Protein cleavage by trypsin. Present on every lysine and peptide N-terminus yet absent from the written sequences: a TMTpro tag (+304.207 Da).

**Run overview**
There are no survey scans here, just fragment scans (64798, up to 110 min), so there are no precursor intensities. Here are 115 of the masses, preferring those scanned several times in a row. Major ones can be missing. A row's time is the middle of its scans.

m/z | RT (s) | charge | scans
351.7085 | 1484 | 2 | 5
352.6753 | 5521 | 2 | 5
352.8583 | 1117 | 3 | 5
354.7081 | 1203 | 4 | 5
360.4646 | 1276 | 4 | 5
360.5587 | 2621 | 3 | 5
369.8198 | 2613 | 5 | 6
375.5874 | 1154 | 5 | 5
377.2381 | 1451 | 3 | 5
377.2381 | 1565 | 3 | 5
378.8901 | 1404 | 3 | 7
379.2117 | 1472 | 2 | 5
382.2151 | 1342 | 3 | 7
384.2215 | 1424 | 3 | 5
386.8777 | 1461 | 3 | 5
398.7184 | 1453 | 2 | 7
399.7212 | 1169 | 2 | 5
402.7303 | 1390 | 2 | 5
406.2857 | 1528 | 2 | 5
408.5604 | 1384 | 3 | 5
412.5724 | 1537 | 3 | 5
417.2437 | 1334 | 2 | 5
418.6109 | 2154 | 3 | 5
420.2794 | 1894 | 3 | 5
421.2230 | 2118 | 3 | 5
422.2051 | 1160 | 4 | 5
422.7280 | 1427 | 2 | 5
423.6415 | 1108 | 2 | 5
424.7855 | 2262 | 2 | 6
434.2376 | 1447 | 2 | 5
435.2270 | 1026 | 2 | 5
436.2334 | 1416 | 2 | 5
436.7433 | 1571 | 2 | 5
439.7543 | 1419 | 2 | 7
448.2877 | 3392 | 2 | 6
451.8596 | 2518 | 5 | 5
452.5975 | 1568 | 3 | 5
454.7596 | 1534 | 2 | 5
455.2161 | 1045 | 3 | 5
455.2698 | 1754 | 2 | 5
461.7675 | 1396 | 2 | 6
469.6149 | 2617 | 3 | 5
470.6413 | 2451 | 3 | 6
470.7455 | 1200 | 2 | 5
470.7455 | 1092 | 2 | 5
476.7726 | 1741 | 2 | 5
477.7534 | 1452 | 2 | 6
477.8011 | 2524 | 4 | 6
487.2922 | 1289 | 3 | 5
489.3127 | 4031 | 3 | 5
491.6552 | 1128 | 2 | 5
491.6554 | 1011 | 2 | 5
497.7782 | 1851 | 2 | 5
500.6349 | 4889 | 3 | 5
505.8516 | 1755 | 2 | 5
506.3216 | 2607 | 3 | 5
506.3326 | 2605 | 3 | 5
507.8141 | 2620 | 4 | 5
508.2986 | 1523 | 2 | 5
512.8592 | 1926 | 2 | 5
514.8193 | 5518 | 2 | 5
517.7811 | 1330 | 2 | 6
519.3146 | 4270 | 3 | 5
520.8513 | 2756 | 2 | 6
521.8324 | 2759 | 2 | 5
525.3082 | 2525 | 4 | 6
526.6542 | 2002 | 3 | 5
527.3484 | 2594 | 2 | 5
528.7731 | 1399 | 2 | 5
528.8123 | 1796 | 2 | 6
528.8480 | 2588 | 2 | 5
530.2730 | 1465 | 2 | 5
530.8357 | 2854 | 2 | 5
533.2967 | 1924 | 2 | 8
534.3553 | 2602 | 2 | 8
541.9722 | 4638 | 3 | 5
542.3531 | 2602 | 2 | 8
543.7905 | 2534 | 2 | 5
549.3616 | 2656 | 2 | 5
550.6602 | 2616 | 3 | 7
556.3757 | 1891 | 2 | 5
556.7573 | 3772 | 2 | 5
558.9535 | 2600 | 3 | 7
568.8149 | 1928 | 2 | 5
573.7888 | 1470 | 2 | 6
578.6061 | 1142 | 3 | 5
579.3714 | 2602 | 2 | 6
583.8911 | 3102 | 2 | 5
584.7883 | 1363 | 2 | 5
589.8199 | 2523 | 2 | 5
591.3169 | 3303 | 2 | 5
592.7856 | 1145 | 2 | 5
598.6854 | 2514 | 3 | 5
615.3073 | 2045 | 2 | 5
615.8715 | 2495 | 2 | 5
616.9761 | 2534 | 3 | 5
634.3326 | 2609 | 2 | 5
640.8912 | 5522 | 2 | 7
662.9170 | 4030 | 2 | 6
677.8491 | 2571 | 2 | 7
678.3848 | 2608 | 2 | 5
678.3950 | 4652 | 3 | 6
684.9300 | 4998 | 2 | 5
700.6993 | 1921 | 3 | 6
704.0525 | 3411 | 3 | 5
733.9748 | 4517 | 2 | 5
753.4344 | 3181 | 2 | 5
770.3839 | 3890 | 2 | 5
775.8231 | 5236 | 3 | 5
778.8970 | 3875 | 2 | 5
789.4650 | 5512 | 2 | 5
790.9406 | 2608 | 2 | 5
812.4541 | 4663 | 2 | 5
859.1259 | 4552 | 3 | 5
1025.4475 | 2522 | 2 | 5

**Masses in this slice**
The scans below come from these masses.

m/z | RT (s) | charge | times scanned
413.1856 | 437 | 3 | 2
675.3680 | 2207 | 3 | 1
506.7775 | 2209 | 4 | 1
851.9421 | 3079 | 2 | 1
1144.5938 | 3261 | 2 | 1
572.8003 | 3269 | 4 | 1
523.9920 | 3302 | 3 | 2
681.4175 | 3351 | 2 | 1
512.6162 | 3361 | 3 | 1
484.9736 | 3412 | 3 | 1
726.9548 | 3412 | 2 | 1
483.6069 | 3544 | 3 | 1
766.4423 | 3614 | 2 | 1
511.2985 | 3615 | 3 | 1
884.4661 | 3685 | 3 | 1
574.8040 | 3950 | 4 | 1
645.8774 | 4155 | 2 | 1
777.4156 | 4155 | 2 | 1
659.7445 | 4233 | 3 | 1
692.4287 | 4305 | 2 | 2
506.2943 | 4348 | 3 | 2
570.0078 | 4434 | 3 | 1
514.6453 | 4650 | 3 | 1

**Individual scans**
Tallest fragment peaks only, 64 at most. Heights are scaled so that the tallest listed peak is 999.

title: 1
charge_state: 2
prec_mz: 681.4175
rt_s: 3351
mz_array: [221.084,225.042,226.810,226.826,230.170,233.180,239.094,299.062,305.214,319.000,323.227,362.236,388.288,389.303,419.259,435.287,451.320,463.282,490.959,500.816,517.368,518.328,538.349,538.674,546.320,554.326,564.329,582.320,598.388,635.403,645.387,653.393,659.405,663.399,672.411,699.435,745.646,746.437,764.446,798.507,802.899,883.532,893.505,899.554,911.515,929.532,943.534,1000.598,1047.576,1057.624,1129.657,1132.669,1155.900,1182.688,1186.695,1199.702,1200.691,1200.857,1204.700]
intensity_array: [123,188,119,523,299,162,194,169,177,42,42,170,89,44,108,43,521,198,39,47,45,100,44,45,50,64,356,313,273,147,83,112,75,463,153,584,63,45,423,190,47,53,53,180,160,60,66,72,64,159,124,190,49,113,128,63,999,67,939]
Fragment annotation:
- 451.320: y1
- 598.388: y2
- 699.435: y3
- 798.507: y4
- 899.554: y5
- 1000.598: y6
- 362.236: b1
- 463.282: b2
- 564.329: b3
- 663.399: b4
- 764.446: b5
- 911.515: b6
- 546.320: b3-H2O
- 645.387: b4-H2O
- 746.437: b5-H2O
- 893.505: b6-H2O
- 435.287: a2
- 635.403: a4
- 672.411: p-H2O²⁺
- 305.214: cleaved tag
Top hit: GTTVTFK - 99%

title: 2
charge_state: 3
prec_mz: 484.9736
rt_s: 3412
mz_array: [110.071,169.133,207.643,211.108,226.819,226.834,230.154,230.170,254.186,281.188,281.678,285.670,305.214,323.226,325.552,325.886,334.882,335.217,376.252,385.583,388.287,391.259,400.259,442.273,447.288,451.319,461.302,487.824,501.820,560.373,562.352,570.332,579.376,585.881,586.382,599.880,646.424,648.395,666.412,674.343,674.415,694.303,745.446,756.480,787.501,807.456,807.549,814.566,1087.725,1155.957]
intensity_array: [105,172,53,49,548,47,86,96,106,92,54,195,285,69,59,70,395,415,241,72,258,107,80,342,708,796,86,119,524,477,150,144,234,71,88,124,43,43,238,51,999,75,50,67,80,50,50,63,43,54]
Fragment annotation:
- 451.319: y1
- 579.376: y2
- 666.412: y3
- 376.252: b1
- 447.288: b2
- 560.373: b3
- 674.415: b4
- 787.501: b5
- 562.352: y2-NH3
- 281.678: y2-NH3²⁺
- 648.395: y3-H2O
- 646.424: a4
- 305.214: cleaved tag
Top hit: AALNLSQK - 99%

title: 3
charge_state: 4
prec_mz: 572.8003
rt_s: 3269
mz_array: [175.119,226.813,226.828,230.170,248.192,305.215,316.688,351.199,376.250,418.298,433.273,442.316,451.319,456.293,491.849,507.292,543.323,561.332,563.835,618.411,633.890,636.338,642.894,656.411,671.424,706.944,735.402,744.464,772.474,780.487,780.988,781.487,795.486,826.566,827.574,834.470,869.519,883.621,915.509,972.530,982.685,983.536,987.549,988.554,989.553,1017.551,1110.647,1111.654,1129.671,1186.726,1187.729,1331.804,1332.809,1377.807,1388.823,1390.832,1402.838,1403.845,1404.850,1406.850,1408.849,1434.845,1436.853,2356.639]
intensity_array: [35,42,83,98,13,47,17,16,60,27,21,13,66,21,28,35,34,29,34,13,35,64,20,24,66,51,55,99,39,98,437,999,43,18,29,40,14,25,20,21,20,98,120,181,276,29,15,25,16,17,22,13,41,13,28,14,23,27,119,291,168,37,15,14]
Fragment annotation:
- 175.119: y1
- 456.293: y4
- 543.323: y5
- 656.411: y6
- 433.273: b1
- 561.332: b2
- 305.215: cleaved tag
Top hit: QQASLEEQNNDALSPAIR - 90%
Probable co-eluting peptide: AMEVVKK, charge 3, m/z 573.03; its peaks: y1 451.319, b2 507.292, b3 636.338, b4 735.402, b5 834.470, y2 883.621, y3 982.685

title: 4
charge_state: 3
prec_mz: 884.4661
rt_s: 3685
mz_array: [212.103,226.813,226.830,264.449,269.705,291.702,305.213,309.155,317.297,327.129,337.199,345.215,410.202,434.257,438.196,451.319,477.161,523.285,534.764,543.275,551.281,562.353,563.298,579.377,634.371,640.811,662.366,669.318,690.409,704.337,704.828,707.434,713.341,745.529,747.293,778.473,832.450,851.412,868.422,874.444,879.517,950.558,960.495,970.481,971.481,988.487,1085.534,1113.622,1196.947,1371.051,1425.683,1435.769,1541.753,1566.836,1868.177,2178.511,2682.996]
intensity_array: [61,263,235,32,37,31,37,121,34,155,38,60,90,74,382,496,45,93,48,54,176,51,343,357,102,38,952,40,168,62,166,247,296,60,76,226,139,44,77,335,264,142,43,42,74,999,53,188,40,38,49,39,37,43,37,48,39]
Fragment annotation:
- 451.319: y1
- 579.377: y2
- 707.434: y3
- 778.473: y4
- 879.517: y5
- 950.558: y6
- 1113.622: y7
- 1566.836: y11
- 832.450: y12²⁺
- 434.257: b1
- 563.298: b2
- 662.366: b3
- 874.444: b5
- 988.487: b6
- 1085.534: b7
- 1425.683: b10
- 562.353: y2-NH3
- 690.409: y3-NH3
- 970.481: b6-H2O
- 634.371: a3
- 960.495: a6
- 212.103: internal-NP
- 309.155: internal-NPP
- 327.129: internal-PDN
- 438.196: internal-PPNE
- 551.281: internal-PPNEI
- 305.213: cleaved tag
Top hit: EEVPDNPPNEIYATAQQK - 99%

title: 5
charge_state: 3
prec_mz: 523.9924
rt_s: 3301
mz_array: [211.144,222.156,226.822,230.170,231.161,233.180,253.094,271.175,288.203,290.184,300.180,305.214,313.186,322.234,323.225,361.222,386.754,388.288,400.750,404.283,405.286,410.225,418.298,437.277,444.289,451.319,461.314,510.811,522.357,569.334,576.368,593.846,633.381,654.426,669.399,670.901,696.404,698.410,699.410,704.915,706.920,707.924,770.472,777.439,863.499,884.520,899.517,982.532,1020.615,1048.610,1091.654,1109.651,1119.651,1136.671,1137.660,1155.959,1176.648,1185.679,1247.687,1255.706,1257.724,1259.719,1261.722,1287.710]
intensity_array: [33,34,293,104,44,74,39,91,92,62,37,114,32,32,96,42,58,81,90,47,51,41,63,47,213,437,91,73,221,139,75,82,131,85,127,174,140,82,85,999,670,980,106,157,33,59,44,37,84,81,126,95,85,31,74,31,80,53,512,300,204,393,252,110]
Fragment annotation:
- 451.319: y1
- 522.357: y2
- 770.472: y4
- 899.517: y5
- 1109.651: y7
- 461.314: b1
- 231.161: b1²⁺
- 400.750: b4²⁺
- 1048.610: b6
- 1119.651: b7
- 271.175: b2-NH3²⁺
- 654.426: b3-NH3
- 884.520: b5-NH3
- 1020.615: a6
- 1091.654: a7
- 305.214: cleaved tag
Top hit: RPLETFAK - 98%

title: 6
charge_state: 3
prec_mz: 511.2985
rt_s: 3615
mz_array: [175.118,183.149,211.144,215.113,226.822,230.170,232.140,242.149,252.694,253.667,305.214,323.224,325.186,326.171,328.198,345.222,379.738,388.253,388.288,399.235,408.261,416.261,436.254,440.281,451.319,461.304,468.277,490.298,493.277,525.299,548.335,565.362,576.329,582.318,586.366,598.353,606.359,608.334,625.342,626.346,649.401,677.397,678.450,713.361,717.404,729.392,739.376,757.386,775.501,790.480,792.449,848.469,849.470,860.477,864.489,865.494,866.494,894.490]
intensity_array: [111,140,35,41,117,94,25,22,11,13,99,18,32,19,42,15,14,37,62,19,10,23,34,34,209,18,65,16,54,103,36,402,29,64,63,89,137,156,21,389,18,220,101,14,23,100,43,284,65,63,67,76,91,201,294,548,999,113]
Fragment annotation:
- 451.319: y1
- 565.362: y2
- 678.450: y3
- 775.501: y4
- 388.253: y4²⁺
- 468.277: b1
- 525.299: b2
- 626.346: b3
- 757.386: b4
- 548.335: y2-NH3
- 379.738: y4-NH3²⁺
- 608.334: b3-H2O
- 739.376: b4-H2O
- 440.281: a1
- 598.353: a3
- 729.392: a4
- 325.186: internal-PLN
- 305.214: cleaved tag
Top hit: YGTMPLNK - 99%
Probable co-eluting peptide: MGLALGR, charge 2, m/z 511.31; its peaks: y1 175.118, y2 232.140, y3 345.222, y4 416.261, b2 493.277, y6 586.366, b3 606.359, b4 677.397, b5 790.480

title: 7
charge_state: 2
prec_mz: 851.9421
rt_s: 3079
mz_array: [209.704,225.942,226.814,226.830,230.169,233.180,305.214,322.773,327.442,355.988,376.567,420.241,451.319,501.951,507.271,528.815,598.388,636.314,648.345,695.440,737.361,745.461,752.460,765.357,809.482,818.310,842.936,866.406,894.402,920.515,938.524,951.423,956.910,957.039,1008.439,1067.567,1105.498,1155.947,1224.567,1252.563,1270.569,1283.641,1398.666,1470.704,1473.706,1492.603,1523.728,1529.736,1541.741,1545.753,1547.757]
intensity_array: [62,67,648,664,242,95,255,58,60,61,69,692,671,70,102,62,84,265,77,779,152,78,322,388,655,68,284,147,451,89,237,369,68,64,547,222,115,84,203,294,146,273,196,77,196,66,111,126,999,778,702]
Fragment annotation:
- 451.319: y1
- 598.388: y2
- 695.440: y3
- 752.460: y4
- 809.482: y5
- 938.524: y6
- 1067.567: y7
- 1283.641: y9
- 420.241: b1
- 507.271: b2
- 636.314: b3
- 765.357: b4
- 894.402: b5
- 951.423: b6
- 1008.439: b7
- 1105.498: b8
- 1252.563: b9
- 920.515: y6-H2O
- 737.361: a4
- 866.406: a5
- 1224.567: a9
- 842.936: p-H2O²⁺
- 305.214: cleaved tag
Top hit: DSEEEGGPFK - 99%

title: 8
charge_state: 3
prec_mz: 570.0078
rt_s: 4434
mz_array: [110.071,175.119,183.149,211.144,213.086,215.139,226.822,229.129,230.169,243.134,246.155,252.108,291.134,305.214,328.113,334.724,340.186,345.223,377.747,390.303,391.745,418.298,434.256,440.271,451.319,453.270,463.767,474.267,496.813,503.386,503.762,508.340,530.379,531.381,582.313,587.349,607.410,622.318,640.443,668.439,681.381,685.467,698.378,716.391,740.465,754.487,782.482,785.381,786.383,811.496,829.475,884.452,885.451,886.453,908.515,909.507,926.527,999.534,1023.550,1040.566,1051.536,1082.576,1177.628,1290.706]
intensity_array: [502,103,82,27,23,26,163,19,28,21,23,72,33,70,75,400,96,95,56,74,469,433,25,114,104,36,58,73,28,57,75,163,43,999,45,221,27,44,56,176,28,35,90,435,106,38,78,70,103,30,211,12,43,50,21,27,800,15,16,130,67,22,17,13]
Fragment annotation:
- 175.119: y1
- 246.155: y2
- 345.223: y3
- 474.267: y4
- 587.349: y5
- 716.391: y6
- 829.475: y7
- 926.527: y8
- 463.767: y8²⁺
- 1040.566: y9
- 1177.628: y10
- 1290.706: y11
- 418.298: b1
- 531.381: b2
- 668.439: b3
- 334.724: b3²⁺
- 782.482: b4
- 391.745: b4²⁺
- 440.271: b5²⁺
- 496.813: b6²⁺
- 229.129: y2-NH3
- 698.378: y6-H2O
- 908.515: y8-H2O
- 909.507: y8-NH3
- 1023.550: y9-NH3
- 390.303: a1
- 503.386: a2
- 640.443: a3
- 754.487: a4
- 183.149: internal-PL-CO
- 211.144: internal-PL
- 215.139: internal-LE-CO
- 243.134: internal-LE
- 252.108: internal-HN
- 340.186: internal-PLE
- 453.270: internal-PLEI
- 582.313: internal-PLEIE
- 681.381: internal-PLEIEV
- 110.071: immonium H
- 305.214: cleaved tag
Top hit: LLHNPLEIEVAR - 99%
Probable co-eluting peptide: EMGYVLTVGK, charge 3, m/z 569.00; its peaks: y1 451.319, y2 508.340, y3 607.410, b3 622.318, b4 785.381, b5 884.452

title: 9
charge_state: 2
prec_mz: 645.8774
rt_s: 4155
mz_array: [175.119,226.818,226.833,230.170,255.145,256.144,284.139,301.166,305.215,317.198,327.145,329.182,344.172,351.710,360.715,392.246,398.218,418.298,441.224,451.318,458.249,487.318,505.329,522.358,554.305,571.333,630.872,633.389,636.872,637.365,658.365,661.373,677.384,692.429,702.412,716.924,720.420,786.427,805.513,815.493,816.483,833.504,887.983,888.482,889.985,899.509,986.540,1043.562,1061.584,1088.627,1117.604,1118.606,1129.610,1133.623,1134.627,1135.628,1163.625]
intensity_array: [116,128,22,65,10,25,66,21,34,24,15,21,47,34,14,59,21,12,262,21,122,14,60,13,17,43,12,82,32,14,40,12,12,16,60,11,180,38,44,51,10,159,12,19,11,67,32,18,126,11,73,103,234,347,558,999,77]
Fragment annotation:
- 175.119: y1
- 458.249: y3
- 571.333: y4
- 658.365: y5
- 786.427: y6
- 899.509: y7
- 392.246: b1
- 505.329: b2
- 633.389: b3
- 720.420: b4
- 833.504: b5
- 344.172: y2-NH3
- 441.224: y3-NH3
- 554.305: y4-NH3
- 487.318: b2-H2O
- 702.412: b4-H2O
- 815.493: b5-H2O
- 816.483: b5-NH3
- 692.429: a4
- 805.513: a5
- 636.872: p-H2O²⁺
- 637.365: p-NH3²⁺
- 329.182: internal-LQS
- 305.215: cleaved tag
Top hit: SLQSLPWR - 99%

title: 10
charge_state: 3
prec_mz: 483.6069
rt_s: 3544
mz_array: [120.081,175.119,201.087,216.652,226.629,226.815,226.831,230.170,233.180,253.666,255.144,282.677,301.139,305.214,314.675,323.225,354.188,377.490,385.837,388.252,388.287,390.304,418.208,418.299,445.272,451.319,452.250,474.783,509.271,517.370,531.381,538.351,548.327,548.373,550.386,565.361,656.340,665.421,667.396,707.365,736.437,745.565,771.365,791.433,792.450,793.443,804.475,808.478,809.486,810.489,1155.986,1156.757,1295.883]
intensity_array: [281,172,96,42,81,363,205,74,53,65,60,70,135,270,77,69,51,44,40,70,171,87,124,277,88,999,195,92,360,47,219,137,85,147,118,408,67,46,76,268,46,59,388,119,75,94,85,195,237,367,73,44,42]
Fragment annotation:
- 451.319: y1
- 565.361: y2
- 452.250: b1
- 509.271: b2
- 656.340: b3
- 771.365: b4
- 445.272: b2-CH4SO
- 707.365: b4-CH4SO
- 120.081: immonium F
- 305.214: cleaved tag
Top hit: M[+15.9949]GFDLNK - 99%

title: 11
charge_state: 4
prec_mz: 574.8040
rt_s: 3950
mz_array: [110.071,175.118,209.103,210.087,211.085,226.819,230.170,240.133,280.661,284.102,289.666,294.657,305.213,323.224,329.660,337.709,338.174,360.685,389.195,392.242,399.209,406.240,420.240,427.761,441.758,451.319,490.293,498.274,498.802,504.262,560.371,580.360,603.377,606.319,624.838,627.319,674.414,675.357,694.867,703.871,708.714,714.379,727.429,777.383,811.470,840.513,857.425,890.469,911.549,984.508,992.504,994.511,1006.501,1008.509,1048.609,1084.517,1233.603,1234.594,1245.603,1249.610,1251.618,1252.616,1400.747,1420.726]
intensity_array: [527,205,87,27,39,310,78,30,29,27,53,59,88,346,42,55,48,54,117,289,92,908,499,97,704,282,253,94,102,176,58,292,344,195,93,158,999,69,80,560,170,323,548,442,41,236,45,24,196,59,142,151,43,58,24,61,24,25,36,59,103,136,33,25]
Fragment annotation: none made
Top hit: unidentified

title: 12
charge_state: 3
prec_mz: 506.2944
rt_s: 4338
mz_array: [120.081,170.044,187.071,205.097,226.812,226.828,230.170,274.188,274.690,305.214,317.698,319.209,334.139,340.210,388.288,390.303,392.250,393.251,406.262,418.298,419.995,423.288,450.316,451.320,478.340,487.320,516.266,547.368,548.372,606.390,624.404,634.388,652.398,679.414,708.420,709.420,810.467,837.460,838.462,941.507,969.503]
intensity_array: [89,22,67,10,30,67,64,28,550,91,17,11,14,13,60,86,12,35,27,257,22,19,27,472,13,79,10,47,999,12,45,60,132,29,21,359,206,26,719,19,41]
Fragment annotation:
- 451.320: y1
- 548.372: y2
- 274.690: y2²⁺
- 679.414: y3
- 340.210: y3²⁺
- 418.298: b1
- 652.398: b3
- 709.420: b4
- 838.462: b5
- 969.503: b6
- 487.320: b2-H2O
- 634.388: b3-H2O
- 390.303: a1
- 624.404: a3
- 810.467: a5
- 941.507: a6
- 187.071: internal-GE
- 205.097: internal-FG
- 334.139: internal-FGE
- 120.081: immonium F
- 305.214: cleaved tag
Top hit: ISFGEMPK - 99%

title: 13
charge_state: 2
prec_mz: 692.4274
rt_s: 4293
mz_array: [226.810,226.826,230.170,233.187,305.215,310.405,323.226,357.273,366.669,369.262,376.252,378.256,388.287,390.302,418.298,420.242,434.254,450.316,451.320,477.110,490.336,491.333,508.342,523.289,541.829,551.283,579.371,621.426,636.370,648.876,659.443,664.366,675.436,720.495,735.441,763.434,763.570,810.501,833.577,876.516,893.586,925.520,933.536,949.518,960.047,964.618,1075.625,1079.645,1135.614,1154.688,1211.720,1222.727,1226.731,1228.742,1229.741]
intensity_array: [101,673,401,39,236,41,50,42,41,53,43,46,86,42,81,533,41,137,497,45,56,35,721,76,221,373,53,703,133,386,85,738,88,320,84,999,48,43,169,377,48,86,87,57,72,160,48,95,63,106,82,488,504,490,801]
Fragment annotation:
- 451.320: y1
- 508.342: y2
- 621.426: y3
- 720.495: y4
- 833.577: y5
- 964.618: y6
- 420.242: b1
- 551.283: b2
- 664.366: b3
- 763.434: b4
- 876.516: b5
- 933.536: b6
- 523.289: a2
- 636.370: a3
- 735.441: a4
- 305.215: cleaved tag
Top hit: DMLVIGK - 99%

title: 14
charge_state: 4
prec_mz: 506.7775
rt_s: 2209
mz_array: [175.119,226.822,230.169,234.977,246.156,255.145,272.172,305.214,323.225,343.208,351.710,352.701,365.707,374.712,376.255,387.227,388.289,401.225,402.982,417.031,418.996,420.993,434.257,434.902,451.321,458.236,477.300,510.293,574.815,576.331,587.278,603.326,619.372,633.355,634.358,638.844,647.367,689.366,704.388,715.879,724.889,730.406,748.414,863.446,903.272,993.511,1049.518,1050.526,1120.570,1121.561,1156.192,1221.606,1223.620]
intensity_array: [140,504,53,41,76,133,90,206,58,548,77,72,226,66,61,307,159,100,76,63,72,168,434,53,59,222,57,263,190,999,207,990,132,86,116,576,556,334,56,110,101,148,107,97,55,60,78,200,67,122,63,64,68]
Fragment annotation:
- 175.119: y1
- 272.172: y2
- 343.208: y3
- 458.236: y4
- 587.278: y5
- 510.293: y6²⁺
- 574.815: y7²⁺
- 603.326: y8²⁺
- 638.844: y9²⁺
- 689.366: y10²⁺
- 724.889: y11²⁺
- 434.257: b1
- 576.331: b3
- 647.367: b4
- 748.414: b5
- 255.145: y2-NH3
- 715.879: y11-H2O²⁺
- 730.406: b5-H2O
- 477.300: a2
- 619.372: a4
- 305.214: cleaved tag
Top hit: EAAATAGEKEDAPR - 99%

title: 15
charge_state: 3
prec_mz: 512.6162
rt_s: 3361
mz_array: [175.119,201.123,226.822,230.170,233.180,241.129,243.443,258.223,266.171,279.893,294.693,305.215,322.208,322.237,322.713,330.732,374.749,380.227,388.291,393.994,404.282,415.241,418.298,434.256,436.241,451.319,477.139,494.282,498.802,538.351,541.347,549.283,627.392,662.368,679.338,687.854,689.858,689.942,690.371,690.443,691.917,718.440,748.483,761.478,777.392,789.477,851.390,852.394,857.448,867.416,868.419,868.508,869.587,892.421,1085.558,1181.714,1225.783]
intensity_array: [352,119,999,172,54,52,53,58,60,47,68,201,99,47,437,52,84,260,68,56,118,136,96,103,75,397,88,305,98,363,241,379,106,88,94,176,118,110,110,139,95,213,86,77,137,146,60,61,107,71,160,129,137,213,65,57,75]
Fragment annotation:
- 175.119: y1
- 266.171: y4²⁺
- 322.713: y5²⁺
- 380.227: y6²⁺
- 494.282: y8²⁺
- 434.256: b1
- 549.283: b2
- 662.368: b3
- 777.392: b4
- 892.421: b5
- 415.241: y3-NH3
- 627.392: y5-NH3
- 857.448: y7-NH3
- 1085.558: y9-NH3
- 305.215: cleaved tag
Top hit: EDIDDLVTRR - 99%

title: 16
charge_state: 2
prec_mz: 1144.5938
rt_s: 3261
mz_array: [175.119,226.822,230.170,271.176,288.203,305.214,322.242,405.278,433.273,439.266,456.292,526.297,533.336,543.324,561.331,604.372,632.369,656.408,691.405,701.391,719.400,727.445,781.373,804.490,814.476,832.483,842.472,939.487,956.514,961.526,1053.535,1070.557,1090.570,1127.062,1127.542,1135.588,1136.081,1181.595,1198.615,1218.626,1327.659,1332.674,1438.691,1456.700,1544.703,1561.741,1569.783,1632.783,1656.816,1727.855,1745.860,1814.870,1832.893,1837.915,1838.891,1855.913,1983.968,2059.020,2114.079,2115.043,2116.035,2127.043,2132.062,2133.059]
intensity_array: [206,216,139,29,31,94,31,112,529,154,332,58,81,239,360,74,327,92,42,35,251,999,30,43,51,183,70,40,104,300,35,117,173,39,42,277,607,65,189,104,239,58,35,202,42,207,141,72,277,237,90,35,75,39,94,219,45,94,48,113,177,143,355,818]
The same neutral mass as scan 3, in a different charge state and at about the same time. The peaks in common include that scan's b1, b2, y1, y4, y5 and y6.
Fragment annotation:
- 175.119: y1
- 288.203: y2
- 456.292: y4
- 543.324: y5
- 656.408: y6
- 727.445: y7
- 842.472: y8
- 956.514: y9
- 1070.557: y10
- 1198.615: y11
- 1327.659: y12
- 1456.700: y13
- 1569.783: y14
- 1656.816: y15
- 1727.855: y16
- 1855.913: y17
- 433.273: b1
- 561.331: b2
- 632.369: b3
- 719.400: b4
- 832.483: b5
- 961.526: b6
- 1090.570: b7
- 1218.626: b8
- 1332.674: b9
- 1561.741: b11
- 1632.783: b12
- 1745.860: b13
- 1832.893: b14
- 2114.079: b17
- 271.176: y2-NH3
- 439.266: y4-NH3
- 526.297: y5-NH3
- 939.487: y9-NH3
- 1053.535: y10-NH3
- 1181.595: y11-NH3
- 1438.691: y13-H2O
- 1837.915: y17-H2O
- 1838.891: y17-NH3
- 701.391: b4-H2O
- 814.476: b5-H2O
- 1544.703: b11-NH3
- 1814.870: b14-H2O
- 1983.968: b16-NH3
- 405.278: a1
- 533.336: a2
- 604.372: a3
- 691.405: a4
- 804.490: a5
- 1135.588: p-H2O²⁺
- 1136.081: p-NH3²⁺
- 305.214: cleaved tag
Top hit: QQASLEEQNNDALSPAIR - 99%

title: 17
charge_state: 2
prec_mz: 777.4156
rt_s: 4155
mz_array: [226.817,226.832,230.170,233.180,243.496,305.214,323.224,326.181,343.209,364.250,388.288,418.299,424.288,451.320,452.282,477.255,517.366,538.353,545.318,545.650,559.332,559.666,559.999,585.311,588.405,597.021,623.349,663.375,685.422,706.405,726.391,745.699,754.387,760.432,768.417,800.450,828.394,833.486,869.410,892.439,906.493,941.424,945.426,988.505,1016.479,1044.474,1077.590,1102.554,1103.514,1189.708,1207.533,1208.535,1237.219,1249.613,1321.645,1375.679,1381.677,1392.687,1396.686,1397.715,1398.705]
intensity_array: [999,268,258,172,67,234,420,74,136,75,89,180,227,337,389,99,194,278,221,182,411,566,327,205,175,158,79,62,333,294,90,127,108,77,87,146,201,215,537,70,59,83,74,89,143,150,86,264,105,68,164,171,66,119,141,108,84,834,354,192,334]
Fragment annotation:
- 451.320: y1
- 538.353: y2
- 685.422: y3
- 800.450: y4
- 988.505: y6
- 1102.554: y8
- 452.282: b1
- 623.349: b4
- 754.387: b5
- 869.410: b6
- 1016.479: b7
- 1103.514: b8
- 424.288: a1
- 726.391: a5
- 768.417: p-H2O²⁺
- 305.214: cleaved tag
Top hit: FGGGMDFSK - 99%

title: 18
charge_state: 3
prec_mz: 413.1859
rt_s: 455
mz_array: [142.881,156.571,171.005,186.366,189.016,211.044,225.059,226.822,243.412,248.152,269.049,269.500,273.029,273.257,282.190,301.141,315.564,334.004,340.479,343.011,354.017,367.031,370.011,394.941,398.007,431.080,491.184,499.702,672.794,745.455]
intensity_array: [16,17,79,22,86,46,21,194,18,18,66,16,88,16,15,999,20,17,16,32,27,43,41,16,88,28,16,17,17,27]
Fragment annotation: none made
Top hit: none found

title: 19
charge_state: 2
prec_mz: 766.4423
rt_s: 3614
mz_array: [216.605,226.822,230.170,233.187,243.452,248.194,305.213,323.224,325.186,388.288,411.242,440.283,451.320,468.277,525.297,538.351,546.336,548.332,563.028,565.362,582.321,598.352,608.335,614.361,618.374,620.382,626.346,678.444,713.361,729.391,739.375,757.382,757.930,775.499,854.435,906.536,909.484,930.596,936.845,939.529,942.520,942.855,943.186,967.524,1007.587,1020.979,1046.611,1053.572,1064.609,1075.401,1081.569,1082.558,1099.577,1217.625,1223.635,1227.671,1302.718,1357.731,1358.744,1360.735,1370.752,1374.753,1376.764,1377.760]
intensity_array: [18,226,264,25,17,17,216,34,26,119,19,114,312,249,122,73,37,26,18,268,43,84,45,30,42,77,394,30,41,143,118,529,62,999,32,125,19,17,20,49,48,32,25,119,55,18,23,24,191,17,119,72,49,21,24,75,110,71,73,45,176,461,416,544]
Same neutral mass as scan 6, in a different charge state and at about the same time. Shared peaks include that scan's b1, b2, b3, b4, y1, y2, y3 and y4.
Fragment annotation:
- 451.320: y1
- 565.362: y2
- 678.444: y3
- 775.499: y4
- 906.536: y5
- 1007.587: y6
- 1064.609: y7
- 468.277: b1
- 525.297: b2
- 626.346: b3
- 757.382: b4
- 854.435: b5
- 967.524: b6
- 1081.569: b7
- 548.332: y2-NH3
- 608.335: b3-H2O
- 739.375: b4-H2O
- 440.283: a1
- 598.352: a3
- 729.391: a4
- 939.529: a6
- 1053.572: a7
- 757.930: p-NH3²⁺
- 325.186: internal-PLN
- 305.213: cleaved tag
Top hit: YGTMPLNK - 99%

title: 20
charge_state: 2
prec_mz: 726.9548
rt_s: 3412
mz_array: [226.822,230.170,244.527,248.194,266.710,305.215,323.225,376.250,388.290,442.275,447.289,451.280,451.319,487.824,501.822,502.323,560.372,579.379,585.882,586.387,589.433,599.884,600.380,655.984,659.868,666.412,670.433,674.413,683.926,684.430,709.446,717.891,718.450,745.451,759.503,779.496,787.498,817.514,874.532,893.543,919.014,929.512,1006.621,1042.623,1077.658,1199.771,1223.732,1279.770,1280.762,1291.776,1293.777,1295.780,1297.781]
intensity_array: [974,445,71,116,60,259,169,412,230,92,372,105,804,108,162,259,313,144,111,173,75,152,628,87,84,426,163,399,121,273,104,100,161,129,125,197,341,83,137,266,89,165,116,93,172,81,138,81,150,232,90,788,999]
Same neutral mass as scan 2, at another charge and at about the same time. The peaks in common include scan 2's b1, b2, b3, b4, b5, y1, y2 and y3.
Fragment annotation:
- 451.319: y1
- 579.379: y2
- 666.412: y3
- 779.496: y4
- 893.543: y5
- 1006.621: y6
- 1077.658: y7
- 376.250: b1
- 447.289: b2
- 560.372: b3
- 674.413: b4
- 787.498: b5
- 874.532: b6
- 759.503: a5
- 305.215: cleaved tag
Top hit: AALNLSQK - 99%

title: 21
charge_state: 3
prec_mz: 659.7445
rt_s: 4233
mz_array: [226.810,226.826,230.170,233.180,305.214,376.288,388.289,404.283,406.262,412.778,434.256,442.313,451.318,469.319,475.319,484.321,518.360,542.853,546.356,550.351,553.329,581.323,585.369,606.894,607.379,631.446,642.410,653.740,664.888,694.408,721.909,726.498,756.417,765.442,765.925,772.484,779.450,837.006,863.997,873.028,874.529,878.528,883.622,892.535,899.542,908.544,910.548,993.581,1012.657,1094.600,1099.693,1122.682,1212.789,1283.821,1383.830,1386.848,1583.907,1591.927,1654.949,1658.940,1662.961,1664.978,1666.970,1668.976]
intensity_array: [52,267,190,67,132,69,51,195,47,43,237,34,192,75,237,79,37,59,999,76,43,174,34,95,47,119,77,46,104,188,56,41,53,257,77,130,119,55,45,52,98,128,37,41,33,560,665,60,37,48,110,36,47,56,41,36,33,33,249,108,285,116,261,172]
Fragment annotation:
- 451.318: y1
- 883.622: y2
- 442.313: y2²⁺
- 1012.657: y3
- 1099.693: y4
- 550.351: y4²⁺
- 1212.789: y5
- 606.894: y5²⁺
- 1283.821: y6
- 642.410: y6²⁺
- 772.484: y8²⁺
- 434.256: b1
- 581.323: b2
- 694.408: b3
- 765.442: b4
- 878.528: b5
- 1094.600: b7
- 406.262: a1
- 553.329: a2
- 653.740: p-H2O³⁺
- 305.214: cleaved tag
Top hit: EFLALSEKK - 99%
Probable co-eluting peptide: SKIFEDNSLTIGHTPLVR, charge 4, m/z 659.63; its peaks: y4 484.321, y5 585.369, y7 779.450, y8 892.535, y9 993.581

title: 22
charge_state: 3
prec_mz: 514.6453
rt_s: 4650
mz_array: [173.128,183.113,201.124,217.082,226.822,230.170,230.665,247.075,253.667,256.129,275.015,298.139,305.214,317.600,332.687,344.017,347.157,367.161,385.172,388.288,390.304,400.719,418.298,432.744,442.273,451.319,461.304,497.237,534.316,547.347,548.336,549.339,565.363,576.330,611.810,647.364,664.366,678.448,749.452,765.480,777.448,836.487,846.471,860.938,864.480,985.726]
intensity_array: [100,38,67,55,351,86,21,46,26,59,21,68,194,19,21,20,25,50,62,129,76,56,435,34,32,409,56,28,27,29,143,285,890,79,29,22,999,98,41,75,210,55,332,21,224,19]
Fragment annotation:
- 451.319: y1
- 565.363: y2
- 678.448: y3
- 765.480: y4
- 418.298: b1
- 549.339: b2
- 664.366: b3
- 777.448: b4
- 864.480: b5
- 548.336: y2-NH3
- 846.471: b5-H2O
- 390.304: a1
- 749.452: a4
- 836.487: a5
- 173.128: internal-LS-CO
- 183.113: internal-LS-H2O
- 201.124: internal-LS
- 247.075: internal-MD
- 305.214: cleaved tag
Top hit: LMDLSINK - 99%

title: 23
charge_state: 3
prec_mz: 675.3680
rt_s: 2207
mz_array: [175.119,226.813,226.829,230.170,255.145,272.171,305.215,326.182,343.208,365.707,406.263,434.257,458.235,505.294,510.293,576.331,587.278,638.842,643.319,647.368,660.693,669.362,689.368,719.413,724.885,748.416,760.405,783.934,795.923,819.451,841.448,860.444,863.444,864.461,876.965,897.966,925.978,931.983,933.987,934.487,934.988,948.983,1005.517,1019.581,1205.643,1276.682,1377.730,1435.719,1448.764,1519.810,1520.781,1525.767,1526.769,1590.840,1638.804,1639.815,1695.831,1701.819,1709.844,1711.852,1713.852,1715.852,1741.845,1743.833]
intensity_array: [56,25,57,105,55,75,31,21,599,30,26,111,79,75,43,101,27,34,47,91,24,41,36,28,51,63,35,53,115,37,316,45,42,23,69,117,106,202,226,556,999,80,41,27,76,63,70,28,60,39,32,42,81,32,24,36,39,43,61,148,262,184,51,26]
Same neutral mass as scan 14, in a different charge state and at about the same time. Shared peaks include scan 14's y2, y3, y4, y5, y6²⁺, y9²⁺, y10²⁺ and y11²⁺.
Fragment annotation:
- 175.119: y1
- 272.171: y2
- 343.208: y3
- 458.235: y4
- 587.278: y5
- 1019.581: y6
- 510.293: y6²⁺
- 1205.643: y8
- 1276.682: y9
- 638.842: y9²⁺
- 1377.730: y10
- 689.368: y10²⁺
- 1448.764: y11
- 724.885: y11²⁺
- 1519.810: y12
- 760.405: y12²⁺
- 1590.840: y13
- 795.923: y13²⁺
- 434.257: b1
- 505.294: b2
- 576.331: b3
- 647.368: b4
- 748.416: b5
- 819.451: b6
- 1005.517: b8
- 719.413: b9²⁺
- 783.934: b10²⁺
- 841.448: b11²⁺
- 876.965: b12²⁺
- 255.145: y2-NH3
- 326.182: y3-NH3
- 406.263: a1
- 669.362: p-H2O³⁺
- 305.215: cleaved tag
Top hit: EAAATAGEKEDAPR - 99%

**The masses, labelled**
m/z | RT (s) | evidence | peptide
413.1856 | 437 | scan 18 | not assigned
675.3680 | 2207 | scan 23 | EAAATAGEKEDAPR
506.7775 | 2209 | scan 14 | EAAATAGEKEDAPR
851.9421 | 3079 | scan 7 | DSEEEGGPFK
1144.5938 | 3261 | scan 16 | QQASLEEQNNDALSPAIR
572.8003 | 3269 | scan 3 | QQASLEEQNNDALSPAIR
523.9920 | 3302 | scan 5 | RPLETFAK
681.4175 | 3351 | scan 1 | GTTVTFK
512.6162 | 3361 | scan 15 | EDIDDLVTRR
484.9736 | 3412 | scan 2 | AALNLSQK
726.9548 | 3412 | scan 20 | AALNLSQK
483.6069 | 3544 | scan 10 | M[+15.9949]GFDLNK
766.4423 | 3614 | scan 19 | YGTMPLNK
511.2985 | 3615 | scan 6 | YGTMPLNK
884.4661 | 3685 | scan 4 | EEVPDNPPNEIYATAQQK
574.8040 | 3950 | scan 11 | not assigned
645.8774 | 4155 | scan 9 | SLQSLPWR
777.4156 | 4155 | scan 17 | FGGGMDFSK
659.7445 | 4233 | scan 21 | EFLALSEKK
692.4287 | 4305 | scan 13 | DMLVIGK
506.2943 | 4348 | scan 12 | ISFGEMPK
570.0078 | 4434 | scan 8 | LLHNPLEIEVAR
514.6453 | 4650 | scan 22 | LMDLSINK